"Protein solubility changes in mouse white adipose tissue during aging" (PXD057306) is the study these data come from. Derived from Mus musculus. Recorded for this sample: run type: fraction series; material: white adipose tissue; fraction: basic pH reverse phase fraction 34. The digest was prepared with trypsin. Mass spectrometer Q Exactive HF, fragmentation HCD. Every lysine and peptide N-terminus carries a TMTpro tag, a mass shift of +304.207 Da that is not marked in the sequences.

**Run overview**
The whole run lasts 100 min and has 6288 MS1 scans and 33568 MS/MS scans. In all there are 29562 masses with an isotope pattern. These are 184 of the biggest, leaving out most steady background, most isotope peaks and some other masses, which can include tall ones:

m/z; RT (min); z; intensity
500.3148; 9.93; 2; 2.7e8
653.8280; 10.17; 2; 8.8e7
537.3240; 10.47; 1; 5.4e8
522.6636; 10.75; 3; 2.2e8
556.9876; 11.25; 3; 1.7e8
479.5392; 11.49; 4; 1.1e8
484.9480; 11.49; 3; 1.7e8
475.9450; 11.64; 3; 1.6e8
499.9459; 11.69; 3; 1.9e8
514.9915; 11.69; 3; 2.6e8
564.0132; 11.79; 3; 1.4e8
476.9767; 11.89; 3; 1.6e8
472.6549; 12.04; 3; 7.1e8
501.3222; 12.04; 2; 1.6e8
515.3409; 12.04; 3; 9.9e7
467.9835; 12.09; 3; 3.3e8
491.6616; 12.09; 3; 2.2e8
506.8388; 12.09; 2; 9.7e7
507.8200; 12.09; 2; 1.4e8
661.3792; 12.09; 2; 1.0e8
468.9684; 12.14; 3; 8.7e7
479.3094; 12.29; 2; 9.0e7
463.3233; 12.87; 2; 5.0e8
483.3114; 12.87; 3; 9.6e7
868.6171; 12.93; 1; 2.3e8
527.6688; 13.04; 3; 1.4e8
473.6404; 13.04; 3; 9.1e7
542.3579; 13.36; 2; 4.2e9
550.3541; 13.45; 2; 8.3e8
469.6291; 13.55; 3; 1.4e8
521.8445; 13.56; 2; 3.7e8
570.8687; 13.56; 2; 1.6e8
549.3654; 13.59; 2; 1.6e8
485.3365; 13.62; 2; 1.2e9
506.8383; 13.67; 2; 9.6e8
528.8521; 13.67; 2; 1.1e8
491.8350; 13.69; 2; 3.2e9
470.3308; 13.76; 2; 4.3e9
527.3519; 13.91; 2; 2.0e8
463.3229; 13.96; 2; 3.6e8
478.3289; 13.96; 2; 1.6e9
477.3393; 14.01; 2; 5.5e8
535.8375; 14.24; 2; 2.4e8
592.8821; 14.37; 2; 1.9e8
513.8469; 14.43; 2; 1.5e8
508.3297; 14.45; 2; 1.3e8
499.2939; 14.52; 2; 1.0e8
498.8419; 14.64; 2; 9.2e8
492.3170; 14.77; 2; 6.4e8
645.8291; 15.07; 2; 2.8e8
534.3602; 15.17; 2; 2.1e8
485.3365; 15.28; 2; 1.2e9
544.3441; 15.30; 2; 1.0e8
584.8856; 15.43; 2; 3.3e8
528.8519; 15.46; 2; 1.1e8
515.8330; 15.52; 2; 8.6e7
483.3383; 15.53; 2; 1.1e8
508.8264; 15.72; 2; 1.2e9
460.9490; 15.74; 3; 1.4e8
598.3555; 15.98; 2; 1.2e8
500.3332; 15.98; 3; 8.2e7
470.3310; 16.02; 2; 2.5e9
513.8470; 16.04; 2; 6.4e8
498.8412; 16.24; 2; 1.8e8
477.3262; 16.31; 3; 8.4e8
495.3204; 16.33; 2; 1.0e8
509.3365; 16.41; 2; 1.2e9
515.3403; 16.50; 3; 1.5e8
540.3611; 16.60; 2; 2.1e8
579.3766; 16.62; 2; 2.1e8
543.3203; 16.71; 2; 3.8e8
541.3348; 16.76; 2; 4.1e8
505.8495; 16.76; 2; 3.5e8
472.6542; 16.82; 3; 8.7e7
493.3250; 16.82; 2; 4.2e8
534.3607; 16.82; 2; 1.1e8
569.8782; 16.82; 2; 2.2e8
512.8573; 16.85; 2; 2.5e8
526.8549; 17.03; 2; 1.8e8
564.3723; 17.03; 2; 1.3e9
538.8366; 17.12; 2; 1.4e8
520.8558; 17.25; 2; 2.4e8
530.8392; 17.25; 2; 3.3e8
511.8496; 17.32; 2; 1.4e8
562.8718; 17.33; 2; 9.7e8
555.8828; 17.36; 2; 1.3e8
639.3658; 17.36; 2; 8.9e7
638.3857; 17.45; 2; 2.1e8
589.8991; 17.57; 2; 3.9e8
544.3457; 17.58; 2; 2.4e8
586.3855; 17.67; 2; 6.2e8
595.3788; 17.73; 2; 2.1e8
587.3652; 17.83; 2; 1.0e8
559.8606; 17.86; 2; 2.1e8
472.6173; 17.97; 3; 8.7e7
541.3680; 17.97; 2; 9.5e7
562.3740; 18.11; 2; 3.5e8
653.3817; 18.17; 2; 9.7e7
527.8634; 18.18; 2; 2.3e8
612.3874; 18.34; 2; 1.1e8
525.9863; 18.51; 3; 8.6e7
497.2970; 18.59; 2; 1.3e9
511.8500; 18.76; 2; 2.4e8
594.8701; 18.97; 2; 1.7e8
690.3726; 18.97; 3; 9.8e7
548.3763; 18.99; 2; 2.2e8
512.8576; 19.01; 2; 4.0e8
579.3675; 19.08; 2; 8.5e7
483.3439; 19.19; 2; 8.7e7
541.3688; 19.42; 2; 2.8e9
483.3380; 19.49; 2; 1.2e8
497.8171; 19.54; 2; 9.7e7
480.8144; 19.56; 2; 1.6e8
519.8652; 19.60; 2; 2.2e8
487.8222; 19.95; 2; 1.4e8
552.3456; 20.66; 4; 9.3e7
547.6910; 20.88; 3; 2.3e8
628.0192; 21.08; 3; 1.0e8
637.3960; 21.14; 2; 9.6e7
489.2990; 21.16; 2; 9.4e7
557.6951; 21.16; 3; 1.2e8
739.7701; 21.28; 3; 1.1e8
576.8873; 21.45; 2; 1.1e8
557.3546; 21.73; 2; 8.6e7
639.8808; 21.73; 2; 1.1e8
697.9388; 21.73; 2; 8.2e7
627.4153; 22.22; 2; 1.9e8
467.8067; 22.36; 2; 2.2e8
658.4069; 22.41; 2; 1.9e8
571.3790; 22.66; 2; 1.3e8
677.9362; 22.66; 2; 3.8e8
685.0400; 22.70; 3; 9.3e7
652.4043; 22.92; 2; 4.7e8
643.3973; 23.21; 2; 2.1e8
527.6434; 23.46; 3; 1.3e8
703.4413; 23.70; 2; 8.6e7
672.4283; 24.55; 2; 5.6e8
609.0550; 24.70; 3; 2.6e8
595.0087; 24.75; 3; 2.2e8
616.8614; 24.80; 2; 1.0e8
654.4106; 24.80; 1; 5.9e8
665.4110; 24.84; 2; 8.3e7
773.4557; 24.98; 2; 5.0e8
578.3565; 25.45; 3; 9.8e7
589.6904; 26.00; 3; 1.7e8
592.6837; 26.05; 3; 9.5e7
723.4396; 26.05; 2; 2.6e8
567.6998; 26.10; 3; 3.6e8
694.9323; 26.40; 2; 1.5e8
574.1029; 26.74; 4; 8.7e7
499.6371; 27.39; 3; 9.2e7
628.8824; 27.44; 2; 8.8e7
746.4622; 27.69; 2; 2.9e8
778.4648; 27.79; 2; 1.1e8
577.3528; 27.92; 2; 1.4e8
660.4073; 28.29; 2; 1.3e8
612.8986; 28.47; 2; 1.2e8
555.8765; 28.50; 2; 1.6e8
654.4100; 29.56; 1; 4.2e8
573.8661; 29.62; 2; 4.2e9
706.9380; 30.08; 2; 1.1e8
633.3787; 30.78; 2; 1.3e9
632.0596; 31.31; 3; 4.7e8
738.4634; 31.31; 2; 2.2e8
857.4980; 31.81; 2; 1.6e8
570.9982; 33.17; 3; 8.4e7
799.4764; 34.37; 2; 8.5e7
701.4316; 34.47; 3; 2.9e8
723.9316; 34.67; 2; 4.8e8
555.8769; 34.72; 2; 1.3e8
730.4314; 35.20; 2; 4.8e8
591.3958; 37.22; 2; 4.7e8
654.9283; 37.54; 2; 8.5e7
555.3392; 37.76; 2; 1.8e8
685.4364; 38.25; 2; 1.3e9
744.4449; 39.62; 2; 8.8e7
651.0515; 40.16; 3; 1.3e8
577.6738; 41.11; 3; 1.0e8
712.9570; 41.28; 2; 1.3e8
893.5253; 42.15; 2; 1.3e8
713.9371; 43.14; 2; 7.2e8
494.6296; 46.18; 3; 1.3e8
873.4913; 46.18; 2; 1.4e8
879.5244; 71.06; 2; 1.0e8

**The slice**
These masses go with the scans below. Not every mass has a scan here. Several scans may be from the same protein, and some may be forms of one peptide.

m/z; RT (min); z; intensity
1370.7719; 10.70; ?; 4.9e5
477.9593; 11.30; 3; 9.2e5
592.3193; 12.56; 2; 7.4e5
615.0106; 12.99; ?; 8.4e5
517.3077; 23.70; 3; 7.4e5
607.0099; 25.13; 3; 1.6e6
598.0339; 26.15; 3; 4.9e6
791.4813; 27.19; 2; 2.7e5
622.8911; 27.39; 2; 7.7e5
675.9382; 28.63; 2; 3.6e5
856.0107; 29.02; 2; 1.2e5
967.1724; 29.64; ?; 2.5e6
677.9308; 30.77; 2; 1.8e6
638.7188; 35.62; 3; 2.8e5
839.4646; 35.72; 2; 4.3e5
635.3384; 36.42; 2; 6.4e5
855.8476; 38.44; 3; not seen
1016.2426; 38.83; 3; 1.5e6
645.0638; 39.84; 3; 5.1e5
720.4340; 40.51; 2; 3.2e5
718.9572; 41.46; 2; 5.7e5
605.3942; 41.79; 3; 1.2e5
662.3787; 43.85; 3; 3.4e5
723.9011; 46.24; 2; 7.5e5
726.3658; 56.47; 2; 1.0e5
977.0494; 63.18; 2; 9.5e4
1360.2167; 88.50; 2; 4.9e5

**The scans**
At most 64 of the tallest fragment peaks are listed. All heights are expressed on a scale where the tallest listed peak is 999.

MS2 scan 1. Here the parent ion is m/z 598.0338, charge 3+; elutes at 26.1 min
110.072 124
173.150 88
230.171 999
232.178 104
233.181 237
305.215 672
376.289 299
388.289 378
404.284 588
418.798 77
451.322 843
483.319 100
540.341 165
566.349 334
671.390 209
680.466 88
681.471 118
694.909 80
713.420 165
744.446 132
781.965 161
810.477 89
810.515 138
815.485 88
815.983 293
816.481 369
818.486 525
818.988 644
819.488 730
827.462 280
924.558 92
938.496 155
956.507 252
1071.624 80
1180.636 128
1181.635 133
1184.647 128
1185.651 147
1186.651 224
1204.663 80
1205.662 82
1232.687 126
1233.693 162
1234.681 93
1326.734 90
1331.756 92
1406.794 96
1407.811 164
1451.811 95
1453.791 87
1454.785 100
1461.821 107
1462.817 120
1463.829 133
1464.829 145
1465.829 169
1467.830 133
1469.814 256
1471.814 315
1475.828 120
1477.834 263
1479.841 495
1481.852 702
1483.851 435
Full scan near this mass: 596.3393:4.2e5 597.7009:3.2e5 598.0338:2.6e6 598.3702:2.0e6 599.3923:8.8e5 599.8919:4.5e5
Candidates, best first:
  VKENFDK (99%)
Peak identities:
451.322	y1
305.215	intact tag
404.284	b1
566.349	y2
376.289	a1
827.462	y4
956.507	y5
671.390	b6^2
713.420	y3
540.341	b4^2
938.496	y5-H2O
483.319	b3^2
694.909	y6^2
418.798	b2^2

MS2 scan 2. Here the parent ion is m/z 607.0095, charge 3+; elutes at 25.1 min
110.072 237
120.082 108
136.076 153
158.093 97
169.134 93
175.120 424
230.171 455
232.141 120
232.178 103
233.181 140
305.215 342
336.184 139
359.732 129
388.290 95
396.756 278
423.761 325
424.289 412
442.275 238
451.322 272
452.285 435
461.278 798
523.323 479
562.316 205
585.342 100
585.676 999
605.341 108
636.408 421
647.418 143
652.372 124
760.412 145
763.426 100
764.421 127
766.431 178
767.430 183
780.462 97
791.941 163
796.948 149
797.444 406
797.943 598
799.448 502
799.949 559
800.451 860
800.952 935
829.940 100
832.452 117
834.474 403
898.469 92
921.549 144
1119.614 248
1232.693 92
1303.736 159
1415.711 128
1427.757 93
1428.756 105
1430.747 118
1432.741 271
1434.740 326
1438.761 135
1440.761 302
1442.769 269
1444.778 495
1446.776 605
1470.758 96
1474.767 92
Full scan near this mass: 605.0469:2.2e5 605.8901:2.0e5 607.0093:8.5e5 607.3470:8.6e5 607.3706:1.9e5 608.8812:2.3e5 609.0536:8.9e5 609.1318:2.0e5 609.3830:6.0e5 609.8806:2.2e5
Candidates, best first:
  FALM(ox)DEQGKR (99%)
Peak identities:
585.676	precursor-CH4SO^3
461.278	y5^2
523.323	b2
452.285	b1
175.120	y1
636.408	b3
424.289	a1
834.474	b5-CH4SO
305.215	intact tag
396.756	y4^2
1119.614	y7-CH4SO
1303.736	y9-CH4SO
921.549	y5
647.418	y3-NH3
120.082	imm(F)
158.093	y1-NH3
898.469	b5
1232.693	y8-CH4SO

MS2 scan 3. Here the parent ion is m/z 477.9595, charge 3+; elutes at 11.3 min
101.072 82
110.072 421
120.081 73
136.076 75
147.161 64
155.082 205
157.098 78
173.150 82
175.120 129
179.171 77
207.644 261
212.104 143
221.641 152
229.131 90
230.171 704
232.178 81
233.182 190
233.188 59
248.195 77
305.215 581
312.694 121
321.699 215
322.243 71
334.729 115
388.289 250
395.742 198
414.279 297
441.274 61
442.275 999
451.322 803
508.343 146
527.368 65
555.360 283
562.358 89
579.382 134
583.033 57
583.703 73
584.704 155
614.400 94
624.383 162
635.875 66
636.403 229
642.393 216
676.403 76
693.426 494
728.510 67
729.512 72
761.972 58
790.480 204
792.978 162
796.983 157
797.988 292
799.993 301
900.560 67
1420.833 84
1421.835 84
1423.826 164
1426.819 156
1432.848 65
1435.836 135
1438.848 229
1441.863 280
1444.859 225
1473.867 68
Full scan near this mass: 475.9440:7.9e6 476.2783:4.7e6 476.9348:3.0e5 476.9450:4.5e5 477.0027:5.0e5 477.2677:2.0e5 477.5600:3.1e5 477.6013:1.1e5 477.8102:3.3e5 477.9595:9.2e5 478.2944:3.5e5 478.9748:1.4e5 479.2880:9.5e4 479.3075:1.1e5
Candidates, best first:
  HLSPGGQK (99%)
Peak identities:
442.275	b1
451.322	y1
305.215	intact tag
693.426	y4
110.072	imm(H)
414.279	a1
555.360	b2
636.403	y3
642.393	b3
321.699	b3^2
155.082	internal-PG
790.480	y5
395.742	y5^2
624.383	b3-H2O
221.641	b1^2
212.104	internal-PGG
579.382	y2
312.694	b3-H2O^2
614.400	a3
562.358	y2-NH3
101.072	imm(Q)
676.403	y4-NH3
527.368	a2

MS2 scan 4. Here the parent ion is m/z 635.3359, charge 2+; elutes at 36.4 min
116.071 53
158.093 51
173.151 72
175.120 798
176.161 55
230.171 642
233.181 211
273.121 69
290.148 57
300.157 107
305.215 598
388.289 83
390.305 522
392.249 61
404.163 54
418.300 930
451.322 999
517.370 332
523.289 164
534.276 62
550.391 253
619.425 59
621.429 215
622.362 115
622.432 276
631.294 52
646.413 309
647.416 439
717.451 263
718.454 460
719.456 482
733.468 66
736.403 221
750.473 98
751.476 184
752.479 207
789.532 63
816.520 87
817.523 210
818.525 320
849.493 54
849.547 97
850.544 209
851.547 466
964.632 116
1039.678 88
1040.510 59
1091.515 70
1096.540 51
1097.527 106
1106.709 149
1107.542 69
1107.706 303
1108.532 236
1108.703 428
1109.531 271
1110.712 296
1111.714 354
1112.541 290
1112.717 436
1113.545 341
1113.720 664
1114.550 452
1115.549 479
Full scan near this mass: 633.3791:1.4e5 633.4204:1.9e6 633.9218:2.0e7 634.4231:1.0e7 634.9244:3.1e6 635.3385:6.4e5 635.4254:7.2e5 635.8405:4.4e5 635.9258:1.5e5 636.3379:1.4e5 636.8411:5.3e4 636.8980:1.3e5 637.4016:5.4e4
Candidates, best first:
  SMVNLMDR (90%)
Peak identities:
175.120	y1
305.215	intact tag
736.403	b4
523.289	b2
622.362	b3
273.121	y2-NH3
534.276	y4
392.249	b1
290.148	y2
849.493	b5
404.163	y3-NH3
631.294	y5-NH3
158.093	y1-NH3

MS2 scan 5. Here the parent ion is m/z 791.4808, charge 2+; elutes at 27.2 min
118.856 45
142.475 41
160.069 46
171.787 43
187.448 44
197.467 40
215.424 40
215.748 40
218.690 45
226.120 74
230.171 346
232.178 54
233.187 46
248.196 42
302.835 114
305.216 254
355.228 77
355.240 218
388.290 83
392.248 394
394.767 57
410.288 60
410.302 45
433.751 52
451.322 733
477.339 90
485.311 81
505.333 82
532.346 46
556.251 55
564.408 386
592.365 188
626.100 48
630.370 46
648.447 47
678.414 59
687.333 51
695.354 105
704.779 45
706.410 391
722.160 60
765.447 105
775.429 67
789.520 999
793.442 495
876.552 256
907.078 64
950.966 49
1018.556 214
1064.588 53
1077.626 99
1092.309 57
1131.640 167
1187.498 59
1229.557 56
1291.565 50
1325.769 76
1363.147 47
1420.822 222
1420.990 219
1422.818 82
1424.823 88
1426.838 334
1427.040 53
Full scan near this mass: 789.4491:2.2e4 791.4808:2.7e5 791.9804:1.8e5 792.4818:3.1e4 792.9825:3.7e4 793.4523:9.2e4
Candidates, best first:
  SLSNSPQLK (99%)
Peak identities:
789.520	y4
451.322	y1
793.442	b5
392.248	b1
706.410	b4
564.408	y2
876.552	y5
305.216	intact tag
1018.556	b7
592.365	b3
1131.640	b8
765.447	a5
1077.626	y7
477.339	a2
505.333	b2
226.120	internal-PQ
775.429	b5-H2O
678.414	a4

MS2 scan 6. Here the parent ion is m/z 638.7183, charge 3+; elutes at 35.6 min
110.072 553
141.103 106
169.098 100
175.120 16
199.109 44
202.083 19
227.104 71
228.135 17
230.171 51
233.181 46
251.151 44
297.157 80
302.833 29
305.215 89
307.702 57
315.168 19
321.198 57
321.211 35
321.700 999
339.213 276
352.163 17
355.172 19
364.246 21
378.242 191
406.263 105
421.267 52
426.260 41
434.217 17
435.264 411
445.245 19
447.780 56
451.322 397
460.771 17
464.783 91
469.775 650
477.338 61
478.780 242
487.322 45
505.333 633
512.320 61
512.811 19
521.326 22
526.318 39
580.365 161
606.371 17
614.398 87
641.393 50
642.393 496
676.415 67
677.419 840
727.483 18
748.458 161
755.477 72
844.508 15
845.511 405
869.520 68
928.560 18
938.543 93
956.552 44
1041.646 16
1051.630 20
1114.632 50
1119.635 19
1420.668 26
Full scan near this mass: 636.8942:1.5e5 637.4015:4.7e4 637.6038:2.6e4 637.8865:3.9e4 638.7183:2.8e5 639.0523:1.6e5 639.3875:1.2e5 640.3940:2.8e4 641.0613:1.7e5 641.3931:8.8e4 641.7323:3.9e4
Candidates, best first:
  TVHINSIPAPEK (99%)
Peak identities:
321.700	b3^2
677.419	y3
469.775	b6-H2O^2
505.333	b2
110.072	imm(H)
642.393	b3
435.264	b5^2
845.511	y5
451.322	y1
339.213	y3^2
478.780	b6^2
378.242	b4^2
748.458	y4
580.365	y2
141.103	internal-PA-CO
406.263	b1
169.098	internal-PA
938.543	b6-H2O
305.215	intact tag
614.398	a3
297.157	internal-INS-H2O
755.477	b4
227.104	internal-PE
869.520	b5
477.338	a2
487.322	b2-H2O
199.109	internal-PE-CO
956.552	b6
251.151	internal-HI
426.260	b5-H2O^2
526.318	b7-H2O^2
1051.630	b7-H2O
202.083	internal-NS
315.168	internal-INS
727.483	a4
928.560	a6
228.135	internal-IN

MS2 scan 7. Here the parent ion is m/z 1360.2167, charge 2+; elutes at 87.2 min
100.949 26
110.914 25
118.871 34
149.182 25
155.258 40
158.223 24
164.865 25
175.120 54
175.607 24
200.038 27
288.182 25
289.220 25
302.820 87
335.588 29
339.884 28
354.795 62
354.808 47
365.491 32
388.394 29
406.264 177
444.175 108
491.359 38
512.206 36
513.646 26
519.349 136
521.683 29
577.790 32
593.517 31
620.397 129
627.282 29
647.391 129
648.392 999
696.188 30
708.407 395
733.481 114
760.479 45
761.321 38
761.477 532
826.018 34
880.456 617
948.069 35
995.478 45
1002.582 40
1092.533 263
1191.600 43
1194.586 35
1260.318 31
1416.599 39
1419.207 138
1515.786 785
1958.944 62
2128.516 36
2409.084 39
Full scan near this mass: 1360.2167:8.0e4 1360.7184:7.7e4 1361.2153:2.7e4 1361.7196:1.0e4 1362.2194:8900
Candidates, best first:
  TLEIPGSSDPNIVPDGDFSSLVR (99%)
Peak identities:
648.392	b3
1515.786	y14
880.456	y8
761.477	b4
708.407	y6
1092.533	y10
406.264	b1
519.349	b2
620.397	a3
733.481	a4
444.175	internal-PGSSD
1958.944	y19
175.120	y1
995.478	y9
1191.600	y11
1002.582	b7

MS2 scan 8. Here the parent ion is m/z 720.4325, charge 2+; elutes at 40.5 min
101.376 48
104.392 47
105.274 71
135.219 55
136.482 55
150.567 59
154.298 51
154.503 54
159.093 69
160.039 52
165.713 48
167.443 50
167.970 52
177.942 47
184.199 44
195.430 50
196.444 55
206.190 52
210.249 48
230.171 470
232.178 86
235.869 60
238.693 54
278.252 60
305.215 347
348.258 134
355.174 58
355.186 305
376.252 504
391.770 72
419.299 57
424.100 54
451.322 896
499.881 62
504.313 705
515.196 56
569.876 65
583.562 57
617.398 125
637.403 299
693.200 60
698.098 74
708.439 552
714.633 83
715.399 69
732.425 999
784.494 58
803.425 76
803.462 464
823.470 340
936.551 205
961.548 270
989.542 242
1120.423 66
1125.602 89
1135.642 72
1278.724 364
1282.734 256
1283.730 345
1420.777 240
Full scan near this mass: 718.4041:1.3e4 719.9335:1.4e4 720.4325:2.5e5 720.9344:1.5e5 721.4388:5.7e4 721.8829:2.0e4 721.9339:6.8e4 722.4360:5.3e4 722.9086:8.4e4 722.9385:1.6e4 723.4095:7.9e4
Candidates, best first:
  AQIDAWK (99%)
Peak identities:
732.425	b4
451.322	y1
504.313	b2
708.439	y3
376.252	b1
803.462	b5
305.215	intact tag
823.470	y4
637.403	y2
961.548	a6
989.542	b6
936.551	y5
348.258	a1
617.398	b3
159.093	imm(W)
715.399	b4-NH3

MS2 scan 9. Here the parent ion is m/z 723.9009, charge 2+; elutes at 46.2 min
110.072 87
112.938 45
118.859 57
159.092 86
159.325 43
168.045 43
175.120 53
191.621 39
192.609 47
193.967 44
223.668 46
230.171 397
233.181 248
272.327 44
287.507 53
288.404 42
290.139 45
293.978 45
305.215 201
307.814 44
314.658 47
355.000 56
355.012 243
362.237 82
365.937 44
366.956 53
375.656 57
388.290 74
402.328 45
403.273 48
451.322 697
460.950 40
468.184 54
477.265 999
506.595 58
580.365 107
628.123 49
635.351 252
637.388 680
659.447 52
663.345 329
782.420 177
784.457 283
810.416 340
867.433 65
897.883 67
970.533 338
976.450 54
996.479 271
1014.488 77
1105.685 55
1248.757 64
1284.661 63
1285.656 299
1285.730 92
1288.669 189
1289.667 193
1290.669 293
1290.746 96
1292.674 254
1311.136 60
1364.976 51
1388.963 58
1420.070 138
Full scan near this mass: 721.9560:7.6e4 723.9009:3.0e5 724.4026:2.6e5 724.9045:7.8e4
Candidates, best first:
  GDWFGEK (99%)
Peak identities:
477.265	b2
451.322	y1
637.388	y3
810.416	b4
970.533	y5
663.345	b3
784.457	y4
996.479	b6
635.351	a3
305.215	intact tag
782.420	a4
580.365	y2
159.092	imm(W)
362.237	b1
867.433	b5

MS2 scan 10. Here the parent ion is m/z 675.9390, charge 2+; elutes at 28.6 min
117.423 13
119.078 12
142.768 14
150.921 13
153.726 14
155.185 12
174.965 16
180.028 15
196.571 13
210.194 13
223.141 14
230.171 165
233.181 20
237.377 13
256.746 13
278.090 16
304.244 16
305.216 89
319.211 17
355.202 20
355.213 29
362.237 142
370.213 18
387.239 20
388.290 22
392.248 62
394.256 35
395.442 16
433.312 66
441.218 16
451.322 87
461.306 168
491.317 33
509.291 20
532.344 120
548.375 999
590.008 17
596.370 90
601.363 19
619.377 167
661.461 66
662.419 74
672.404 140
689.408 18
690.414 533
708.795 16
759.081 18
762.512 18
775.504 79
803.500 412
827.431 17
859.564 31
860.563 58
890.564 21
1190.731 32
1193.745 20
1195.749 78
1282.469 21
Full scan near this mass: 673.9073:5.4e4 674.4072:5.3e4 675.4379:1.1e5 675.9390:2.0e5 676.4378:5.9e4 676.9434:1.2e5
Candidates, best first:
  GVASAIPK (99%)
Peak identities:
548.375	y2
690.414	b5
803.500	b6
461.306	b2
619.377	b4
362.237	b1
672.404	b5-H2O
532.344	b3
305.216	intact tag
451.322	y1
775.504	a6
662.419	a5
433.312	a2
661.461	y3
890.564	y6
601.363	b4-H2O

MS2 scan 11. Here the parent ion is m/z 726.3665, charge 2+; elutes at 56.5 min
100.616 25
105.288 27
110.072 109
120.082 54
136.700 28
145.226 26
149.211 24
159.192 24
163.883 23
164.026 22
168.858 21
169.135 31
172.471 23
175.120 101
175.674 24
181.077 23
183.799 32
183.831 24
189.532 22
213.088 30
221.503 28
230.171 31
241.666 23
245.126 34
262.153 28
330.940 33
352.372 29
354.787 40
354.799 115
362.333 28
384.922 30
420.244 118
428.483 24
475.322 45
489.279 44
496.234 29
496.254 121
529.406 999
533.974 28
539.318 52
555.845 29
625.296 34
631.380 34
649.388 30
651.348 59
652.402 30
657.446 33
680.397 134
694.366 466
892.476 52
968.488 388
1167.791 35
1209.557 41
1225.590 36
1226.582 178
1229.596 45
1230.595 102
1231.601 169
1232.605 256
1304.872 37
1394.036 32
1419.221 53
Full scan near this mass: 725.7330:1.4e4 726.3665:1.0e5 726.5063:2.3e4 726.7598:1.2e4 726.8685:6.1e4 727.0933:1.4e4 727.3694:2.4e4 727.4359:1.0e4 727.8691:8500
Candidates, best first:
  DFLM(ox)EFSSR (90%)
Peak identities:
694.366	precursor-CH4SO^2
968.488	y8-CH4SO
680.397	b3
496.254	y4
420.244	b1
175.120	y1
120.082	imm(F)
539.318	a2
892.476	b5-CH4SO
245.126	y2-NH3
625.296	y5
652.402	a3
262.153	y2

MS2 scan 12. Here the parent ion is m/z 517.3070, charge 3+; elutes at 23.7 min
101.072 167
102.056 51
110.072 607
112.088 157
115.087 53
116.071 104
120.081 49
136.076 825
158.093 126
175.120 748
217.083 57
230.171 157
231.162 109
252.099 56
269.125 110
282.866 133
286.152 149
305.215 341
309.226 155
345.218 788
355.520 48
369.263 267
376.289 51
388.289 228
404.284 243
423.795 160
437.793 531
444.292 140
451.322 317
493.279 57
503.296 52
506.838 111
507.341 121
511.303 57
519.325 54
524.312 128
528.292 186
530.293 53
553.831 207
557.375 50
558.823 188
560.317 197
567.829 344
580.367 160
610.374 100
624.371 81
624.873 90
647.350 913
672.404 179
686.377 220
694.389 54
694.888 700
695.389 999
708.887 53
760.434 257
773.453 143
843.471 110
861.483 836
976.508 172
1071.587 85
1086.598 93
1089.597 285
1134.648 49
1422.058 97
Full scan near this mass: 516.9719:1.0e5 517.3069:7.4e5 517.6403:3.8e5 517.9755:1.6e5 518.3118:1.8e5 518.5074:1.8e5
Candidates, best first:
  RLDTISGSLQR (99%)
Peak identities:
647.350	y6
861.483	y8
345.218	b3^2
175.120	y1
567.829	b8^2
305.215	intact tag
1089.597	y10
760.434	y7
560.317	y5
558.823	b8-H2O^2
672.404	b3-NH3
976.508	y9
101.072	imm(Q)
112.088	imm(R-NH3)
286.152	y2-NH3
773.453	b4-NH3
524.312	b7^2
158.093	y1-NH3
843.471	y8-H2O
231.162	b1^2
624.873	b9^2 iso1
1071.587	y10-H2O
624.371	b9^2
511.303	precursor-H2O^3
217.083	internal-DT
503.296	y4
557.375	b2-NH3
1134.648	b8

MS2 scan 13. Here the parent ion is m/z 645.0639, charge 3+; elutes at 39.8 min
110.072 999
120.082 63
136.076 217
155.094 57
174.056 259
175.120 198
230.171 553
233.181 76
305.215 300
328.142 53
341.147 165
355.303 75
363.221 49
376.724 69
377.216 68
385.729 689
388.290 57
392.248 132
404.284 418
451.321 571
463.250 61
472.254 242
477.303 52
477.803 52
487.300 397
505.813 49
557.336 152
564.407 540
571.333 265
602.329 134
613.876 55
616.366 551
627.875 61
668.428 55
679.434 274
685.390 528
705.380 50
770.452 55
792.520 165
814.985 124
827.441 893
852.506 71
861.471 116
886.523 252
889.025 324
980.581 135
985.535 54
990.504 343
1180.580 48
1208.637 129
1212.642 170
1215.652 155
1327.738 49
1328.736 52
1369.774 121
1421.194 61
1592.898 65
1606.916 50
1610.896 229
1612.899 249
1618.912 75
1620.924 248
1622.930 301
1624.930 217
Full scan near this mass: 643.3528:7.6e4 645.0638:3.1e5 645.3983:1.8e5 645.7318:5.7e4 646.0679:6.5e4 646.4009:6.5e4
Candidates, best first:
  SKEGMIDIK (99%)
Peak identities:
451.321	y1
564.407	y2
685.390	b7^2
305.215	intact tag
679.434	y3
571.333	b5^2
792.520	y4
980.581	y6
392.248	b1
1369.774	b7
627.875	b6^2
477.803	b3^2 iso1
477.303	b3^2
505.813	b4^2

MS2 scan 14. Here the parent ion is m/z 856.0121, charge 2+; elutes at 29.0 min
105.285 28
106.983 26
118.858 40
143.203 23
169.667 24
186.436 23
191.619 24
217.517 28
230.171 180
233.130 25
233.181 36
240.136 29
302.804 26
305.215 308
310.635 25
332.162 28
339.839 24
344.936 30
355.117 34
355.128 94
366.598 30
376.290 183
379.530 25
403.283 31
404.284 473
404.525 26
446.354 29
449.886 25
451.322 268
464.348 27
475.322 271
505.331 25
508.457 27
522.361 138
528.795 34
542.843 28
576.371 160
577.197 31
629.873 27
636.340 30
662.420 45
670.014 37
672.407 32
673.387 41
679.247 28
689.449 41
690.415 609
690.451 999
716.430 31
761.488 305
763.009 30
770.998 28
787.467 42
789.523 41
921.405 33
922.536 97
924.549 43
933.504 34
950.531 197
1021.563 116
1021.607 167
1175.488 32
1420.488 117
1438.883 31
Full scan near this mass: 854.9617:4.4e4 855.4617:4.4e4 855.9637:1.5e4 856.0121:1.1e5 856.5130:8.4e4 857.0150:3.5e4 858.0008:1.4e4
Candidates, best first:
  VATNPYAPAAK (99%)
Peak identities:
690.451	y4
690.415	b4
404.284	b1
305.215	intact tag
761.488	y5
475.322	b2
451.322	y1
950.531	b6
376.290	a1
1021.607	y7
576.371	b3
522.361	y2
1021.563	b7
922.536	a6
662.420	a4
924.549	y6
787.467	b5
673.387	b4-NH3
933.504	b6-NH3
672.407	b4-H2O
240.136	internal-APA
332.162	internal-PYA
505.331	y2-NH3

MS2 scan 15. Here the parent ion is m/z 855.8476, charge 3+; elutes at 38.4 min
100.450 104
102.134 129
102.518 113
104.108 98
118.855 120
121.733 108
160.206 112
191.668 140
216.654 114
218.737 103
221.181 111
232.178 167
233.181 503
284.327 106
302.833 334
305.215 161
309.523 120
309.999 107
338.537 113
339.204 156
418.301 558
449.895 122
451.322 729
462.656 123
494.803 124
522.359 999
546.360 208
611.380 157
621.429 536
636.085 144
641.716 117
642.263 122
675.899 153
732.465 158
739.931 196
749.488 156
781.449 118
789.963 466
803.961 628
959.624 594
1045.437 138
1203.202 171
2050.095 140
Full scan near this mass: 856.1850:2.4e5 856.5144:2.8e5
Candidates, best first:
  LQGGKEEQQPLQVAK (99%)
Peak identities:
522.359	y2
451.322	y1
803.961	b9^2
959.624	y6
418.301	b1
621.429	y3
546.360	b2
739.931	b8^2
305.215	intact tag
732.465	y4-NH3
611.380	b6^2
339.204	internal-QPL
749.488	y4
675.899	b7^2

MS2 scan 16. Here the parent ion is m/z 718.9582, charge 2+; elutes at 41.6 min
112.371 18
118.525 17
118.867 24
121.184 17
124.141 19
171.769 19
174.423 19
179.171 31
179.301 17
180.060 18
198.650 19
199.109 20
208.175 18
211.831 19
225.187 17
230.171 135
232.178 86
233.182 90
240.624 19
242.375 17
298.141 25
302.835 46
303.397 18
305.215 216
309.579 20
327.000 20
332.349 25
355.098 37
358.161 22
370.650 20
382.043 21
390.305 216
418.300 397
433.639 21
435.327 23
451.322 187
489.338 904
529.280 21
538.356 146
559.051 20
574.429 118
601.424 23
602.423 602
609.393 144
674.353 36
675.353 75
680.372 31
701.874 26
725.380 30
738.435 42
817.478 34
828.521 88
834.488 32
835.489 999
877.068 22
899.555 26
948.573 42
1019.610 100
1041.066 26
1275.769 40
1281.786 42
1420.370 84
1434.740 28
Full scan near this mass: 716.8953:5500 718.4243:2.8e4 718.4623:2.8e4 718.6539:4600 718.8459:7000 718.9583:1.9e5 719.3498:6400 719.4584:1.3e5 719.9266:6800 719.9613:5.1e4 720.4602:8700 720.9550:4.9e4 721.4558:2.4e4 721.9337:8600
Candidates, best first:
  IAIPEASK (99%)
Peak identities:
835.489	y5
489.338	b2
602.423	b3
418.300	b1
390.305	a1
305.215	intact tag
451.322	y1
538.356	y2
609.393	y3
574.429	a3
1019.610	y7
828.521	b5
948.573	y6
738.435	y4
817.478	y5-H2O
899.555	b6
298.141	internal-PEA

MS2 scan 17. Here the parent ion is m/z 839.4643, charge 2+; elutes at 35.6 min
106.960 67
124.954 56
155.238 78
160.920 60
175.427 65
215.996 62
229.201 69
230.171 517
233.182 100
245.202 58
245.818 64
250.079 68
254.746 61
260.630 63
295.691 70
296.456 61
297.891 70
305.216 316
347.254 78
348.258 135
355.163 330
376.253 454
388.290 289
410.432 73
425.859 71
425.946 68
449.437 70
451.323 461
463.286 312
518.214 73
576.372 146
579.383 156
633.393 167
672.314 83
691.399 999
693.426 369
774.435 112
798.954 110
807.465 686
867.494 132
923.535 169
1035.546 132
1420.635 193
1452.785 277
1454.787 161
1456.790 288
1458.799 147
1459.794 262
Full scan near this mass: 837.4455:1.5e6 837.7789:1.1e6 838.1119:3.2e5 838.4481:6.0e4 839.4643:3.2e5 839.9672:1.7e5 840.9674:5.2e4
Candidates, best first:
  ASLDM(ox)FNQK (99%)
Peak identities:
691.399	b4
807.465	precursor-CH4SO^2
451.323	y1
376.253	b1
693.426	y3
305.216	intact tag
463.286	b2
923.535	y5-CH4SO
579.383	y2
576.372	b3
348.258	a1
1035.546	b7-CH4SO
774.435	b5-CH4SO

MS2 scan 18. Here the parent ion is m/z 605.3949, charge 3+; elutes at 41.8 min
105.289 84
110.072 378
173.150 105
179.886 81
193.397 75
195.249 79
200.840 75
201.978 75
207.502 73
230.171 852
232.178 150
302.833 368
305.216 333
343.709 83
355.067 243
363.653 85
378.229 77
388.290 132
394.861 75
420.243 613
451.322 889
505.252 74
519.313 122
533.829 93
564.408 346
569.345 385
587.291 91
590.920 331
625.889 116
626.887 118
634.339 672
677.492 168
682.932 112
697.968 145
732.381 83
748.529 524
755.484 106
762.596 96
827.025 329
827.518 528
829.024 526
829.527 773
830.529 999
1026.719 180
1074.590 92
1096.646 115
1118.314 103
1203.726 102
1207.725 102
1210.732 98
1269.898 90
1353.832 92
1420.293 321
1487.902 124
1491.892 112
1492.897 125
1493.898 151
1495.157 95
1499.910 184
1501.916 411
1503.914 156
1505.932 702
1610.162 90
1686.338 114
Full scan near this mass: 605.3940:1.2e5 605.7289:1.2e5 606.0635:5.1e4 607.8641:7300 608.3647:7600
Candidates, best first:
  DVDKALLK (99%)
Peak identities:
451.322	y1
634.339	b3
420.243	b1
748.529	y4
569.345	b5^2
564.408	y2
305.216	intact tag
590.920	y5^2
677.492	y3
697.968	y7^2
519.313	b2
625.889	b6^2
533.829	b4^2

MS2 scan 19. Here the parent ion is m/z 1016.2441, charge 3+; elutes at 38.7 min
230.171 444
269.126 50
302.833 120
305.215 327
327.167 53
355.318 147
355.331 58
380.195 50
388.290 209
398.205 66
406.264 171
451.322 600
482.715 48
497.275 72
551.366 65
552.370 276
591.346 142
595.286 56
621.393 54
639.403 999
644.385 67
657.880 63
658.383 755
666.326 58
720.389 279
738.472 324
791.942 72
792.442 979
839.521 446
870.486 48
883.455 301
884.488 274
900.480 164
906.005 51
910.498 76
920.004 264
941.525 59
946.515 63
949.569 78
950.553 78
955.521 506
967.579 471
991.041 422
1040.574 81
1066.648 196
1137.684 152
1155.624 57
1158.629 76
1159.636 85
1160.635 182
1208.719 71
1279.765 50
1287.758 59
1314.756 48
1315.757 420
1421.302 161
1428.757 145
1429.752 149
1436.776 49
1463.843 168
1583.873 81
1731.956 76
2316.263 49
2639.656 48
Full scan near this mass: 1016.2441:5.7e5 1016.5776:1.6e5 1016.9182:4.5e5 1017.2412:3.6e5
Candidates, best first:
  TGQEYKPGNPSAAAVQTVSTK (99%)
Peak identities:
639.403	y3
792.442	b9^2
658.383	b6^2
451.322	y1
955.521	b13^2
967.579	y6
839.521	y5
991.041	b14^2
1315.757	b6
305.215	intact tag
738.472	y4
883.455	b5
720.389	b4
552.370	y2
884.488	b11^2
920.004	b12^2
1066.648	y7
406.264	b1
1463.843	y12
1137.684	y8
591.346	b3
1583.873	b9
1040.574	b15^2
949.569	y6-H2O
950.553	y6-NH3
1731.956	y15
497.275	internal-PSAAAV
1208.719	y9
398.205	internal-PSAAA
946.515	b13-H2O^2
1287.758	a6
621.393	y3-H2O
327.167	internal-PSAA
269.126	internal-PGN
1279.765	y10

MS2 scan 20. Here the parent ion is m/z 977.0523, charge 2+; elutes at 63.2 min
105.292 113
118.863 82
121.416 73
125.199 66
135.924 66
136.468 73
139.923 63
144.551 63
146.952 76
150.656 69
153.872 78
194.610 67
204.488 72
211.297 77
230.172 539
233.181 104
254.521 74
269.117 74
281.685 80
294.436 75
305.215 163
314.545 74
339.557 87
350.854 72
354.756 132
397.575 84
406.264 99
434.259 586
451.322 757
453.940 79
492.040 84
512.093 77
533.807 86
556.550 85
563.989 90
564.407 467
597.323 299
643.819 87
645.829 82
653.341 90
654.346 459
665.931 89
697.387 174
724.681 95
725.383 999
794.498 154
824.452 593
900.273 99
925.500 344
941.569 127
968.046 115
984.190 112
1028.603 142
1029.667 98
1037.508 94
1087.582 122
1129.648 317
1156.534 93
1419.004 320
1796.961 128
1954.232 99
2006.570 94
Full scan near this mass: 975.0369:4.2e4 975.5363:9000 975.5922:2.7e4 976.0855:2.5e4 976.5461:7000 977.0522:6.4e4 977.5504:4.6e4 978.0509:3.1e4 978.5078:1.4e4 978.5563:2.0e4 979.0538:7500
Candidates, best first:
  EYGAVTSFTELK (99%)
Peak identities:
725.383	b4
451.322	y1
824.452	b5
434.259	b1
564.407	y2
654.346	b3
925.500	b6
1129.648	y7
597.323	b2
697.387	a4
305.215	intact tag
794.498	y4
1028.603	y6
941.569	y5
968.046	precursor-H2O^2
406.264	a1

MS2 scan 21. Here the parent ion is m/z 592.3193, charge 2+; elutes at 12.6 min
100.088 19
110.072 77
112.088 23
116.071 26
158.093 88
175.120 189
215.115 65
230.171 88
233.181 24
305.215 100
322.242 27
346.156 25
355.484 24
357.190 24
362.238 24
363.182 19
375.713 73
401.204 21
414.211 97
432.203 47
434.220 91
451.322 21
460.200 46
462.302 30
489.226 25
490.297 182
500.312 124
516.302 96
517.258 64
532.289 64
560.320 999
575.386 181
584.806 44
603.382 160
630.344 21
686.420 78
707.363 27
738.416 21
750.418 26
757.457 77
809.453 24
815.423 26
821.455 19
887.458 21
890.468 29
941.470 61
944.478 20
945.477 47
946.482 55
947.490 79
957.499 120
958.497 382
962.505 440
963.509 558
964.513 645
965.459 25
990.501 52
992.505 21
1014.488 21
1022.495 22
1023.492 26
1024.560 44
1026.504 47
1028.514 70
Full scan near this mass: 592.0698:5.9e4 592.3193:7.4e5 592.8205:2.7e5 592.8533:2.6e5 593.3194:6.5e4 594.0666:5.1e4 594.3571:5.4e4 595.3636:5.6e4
Candidates, best first:
  GQIM(ox)AMGR (99%)
Peak identities:
560.320	precursor-CH4SO^2
175.120	y1
490.297	b2
575.386	a3
603.382	b3
305.215	intact tag
434.220	y4
158.093	y1-NH3
686.420	b4-CH4SO
757.457	b5-CH4SO
215.115	y2-NH3
517.258	y5-CH4SO
462.302	a2
750.418	b4
346.156	y3-NH3
362.238	b1
112.088	imm(R-NH3)
630.344	y6-CH4SO
363.182	y3
821.455	b5

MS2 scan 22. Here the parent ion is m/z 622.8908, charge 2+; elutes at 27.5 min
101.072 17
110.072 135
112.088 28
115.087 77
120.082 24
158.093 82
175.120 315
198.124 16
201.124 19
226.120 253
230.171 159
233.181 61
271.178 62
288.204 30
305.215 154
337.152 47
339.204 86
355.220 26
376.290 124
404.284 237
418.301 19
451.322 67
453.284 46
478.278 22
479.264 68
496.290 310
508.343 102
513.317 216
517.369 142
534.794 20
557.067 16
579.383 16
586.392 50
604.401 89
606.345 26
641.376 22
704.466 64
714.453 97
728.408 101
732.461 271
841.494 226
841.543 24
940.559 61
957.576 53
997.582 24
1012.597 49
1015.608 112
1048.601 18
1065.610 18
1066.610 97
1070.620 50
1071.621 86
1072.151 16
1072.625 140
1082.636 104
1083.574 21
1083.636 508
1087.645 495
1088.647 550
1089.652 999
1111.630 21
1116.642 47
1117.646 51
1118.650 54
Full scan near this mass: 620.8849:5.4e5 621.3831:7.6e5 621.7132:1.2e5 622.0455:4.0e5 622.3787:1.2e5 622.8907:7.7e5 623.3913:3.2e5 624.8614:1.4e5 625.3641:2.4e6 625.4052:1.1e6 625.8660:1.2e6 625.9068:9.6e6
Candidates, best first:
  VLSQPQLR (99%)
Peak identities:
175.120	y1
496.290	y4-NH3
732.461	b4
404.284	b1
841.494	y7
513.317	y4
305.215	intact tag
517.369	b2
376.290	a1
728.408	y6
714.453	b4-H2O
604.401	b3
339.204	internal-PQL
158.093	y1-NH3
704.466	a4
271.178	y2-NH3
957.576	b6
586.392	b3-H2O
288.204	y2
112.088	imm(R-NH3)
641.376	y5
101.072	imm(Q)

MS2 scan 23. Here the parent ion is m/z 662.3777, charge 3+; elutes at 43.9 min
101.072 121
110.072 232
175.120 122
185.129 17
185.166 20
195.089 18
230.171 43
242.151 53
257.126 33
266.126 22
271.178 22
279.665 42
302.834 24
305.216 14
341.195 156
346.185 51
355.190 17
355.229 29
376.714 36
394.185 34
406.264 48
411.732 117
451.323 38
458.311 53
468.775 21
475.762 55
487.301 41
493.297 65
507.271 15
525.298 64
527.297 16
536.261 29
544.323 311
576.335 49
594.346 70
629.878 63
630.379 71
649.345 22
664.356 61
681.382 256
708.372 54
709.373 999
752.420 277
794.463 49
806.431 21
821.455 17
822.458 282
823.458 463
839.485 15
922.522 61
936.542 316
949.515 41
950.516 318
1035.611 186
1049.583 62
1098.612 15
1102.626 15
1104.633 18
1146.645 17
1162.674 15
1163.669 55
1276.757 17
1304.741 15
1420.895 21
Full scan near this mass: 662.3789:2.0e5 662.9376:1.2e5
Candidates, best first:
  TSTDLQVLAAHGAQIR (99%)
Peak identities:
709.373	b4
823.458	y8
950.516	b6
936.542	y9
544.323	y5
822.458	b5
752.420	y7
681.382	y6
110.072	imm(H)
1035.611	y10
341.195	y6^2
175.120	y1
101.072	imm(Q)
594.346	b3
493.297	b2
1049.583	b7
922.522	a6
664.356	y6-NH3
1163.669	y11
242.151	internal-LQ
794.463	a5
576.335	b3-H2O
406.264	b1
487.301	y4
376.714	y7^2
394.185	internal-HGAQ
257.126	internal-GAQ
271.178	y2-NH3
266.126	internal-AHG
806.431	y8-NH3
468.775	y9^2
195.089	internal-HG
185.129	internal-LA
1276.757	y12
1146.645	y11-NH3
527.297	y5-NH3
1304.741	b10
1162.674	b8
305.216	intact tag

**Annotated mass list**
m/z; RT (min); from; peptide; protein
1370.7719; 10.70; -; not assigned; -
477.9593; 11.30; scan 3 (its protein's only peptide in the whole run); HLSPGGQK; Mboat7 (rests on one peptide)
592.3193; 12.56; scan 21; GQIM(ox)AMGR; C4b
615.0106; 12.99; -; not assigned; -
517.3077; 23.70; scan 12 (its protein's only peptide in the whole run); RLDTISGSLQR; Emilin2 (rests on one peptide)
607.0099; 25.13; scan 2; FALM(ox)DEQGKR; C4b (or a close relative)
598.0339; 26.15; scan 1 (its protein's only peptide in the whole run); VKENFDK; Rbp4 (rests on one peptide)
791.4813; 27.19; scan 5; SLSNSPQLK; Fgd5
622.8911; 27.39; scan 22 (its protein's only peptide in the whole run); VLSQPQLR; Vps52 (rests on one peptide)
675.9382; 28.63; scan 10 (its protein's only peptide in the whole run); GVASAIPK; Sh3d19 (rests on one peptide)
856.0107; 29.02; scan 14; VATNPYAPAAK; Fgd5
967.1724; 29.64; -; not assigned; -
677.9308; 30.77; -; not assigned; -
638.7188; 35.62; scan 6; TVHINSIPAPEK; Synpo2
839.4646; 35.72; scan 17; ASLDM(ox)FNQK; Hmgcs2
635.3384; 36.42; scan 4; SMVNLMDR; Capn1
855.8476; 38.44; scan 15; LQGGKEEQQPLQVAK; Synpo2
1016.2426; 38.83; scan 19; TGQEYKPGNPSAAAVQTVSTK; Eprs1
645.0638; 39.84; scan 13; SKEGMIDIK; Rab6b
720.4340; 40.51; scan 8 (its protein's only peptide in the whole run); AQIDAWK; Acot4 (rests on one peptide)
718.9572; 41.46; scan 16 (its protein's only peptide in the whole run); IAIPEASK; Dctn3 (rests on one peptide)
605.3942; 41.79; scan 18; DVDKALLK; Hmgcs2
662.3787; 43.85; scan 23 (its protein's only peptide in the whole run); TSTDLQVLAAHGAQIR; Pld4 (rests on one peptide)
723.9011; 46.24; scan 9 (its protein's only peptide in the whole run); GDWFGEK; Prkg1 (rests on one peptide)
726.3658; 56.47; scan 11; DFLM(ox)EFSSR; C4b (or a close relative)
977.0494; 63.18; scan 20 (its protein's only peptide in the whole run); EYGAVTSFTELK; Tgfbr3 (rests on one peptide)
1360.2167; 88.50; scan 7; TLEIPGSSDPNIVPDGDFSSLVR; C4b

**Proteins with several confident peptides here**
- Scans 2, 7, 11 and 21: 4 peptides of Complement C4-B (C4b, P01029). These scans cover residues 282-291, 511-518, 953-975 and 1726-1734 of its 1738 residues. 2 of the peptides could also come from a close relative.
- Scans 5 and 14: 2 peptides of MFLJ00274 protein (Fgd5, Q571N6). These scans cover residues 33-43 and 766-774 of its 1530 residues.
- Scans 6 and 15: 2 peptides of Synaptopodin-2 (Synpo2, Q91YE8). These scans cover residues 21-35 and 232-243 of its 1087 residues.
- Scans 17 and 18: 2 peptides of Hydroxymethylglutaryl-CoA synthase, mitochondrial (Hmgcs2, P54869). These scans cover residues 351-367 of its 508 residues.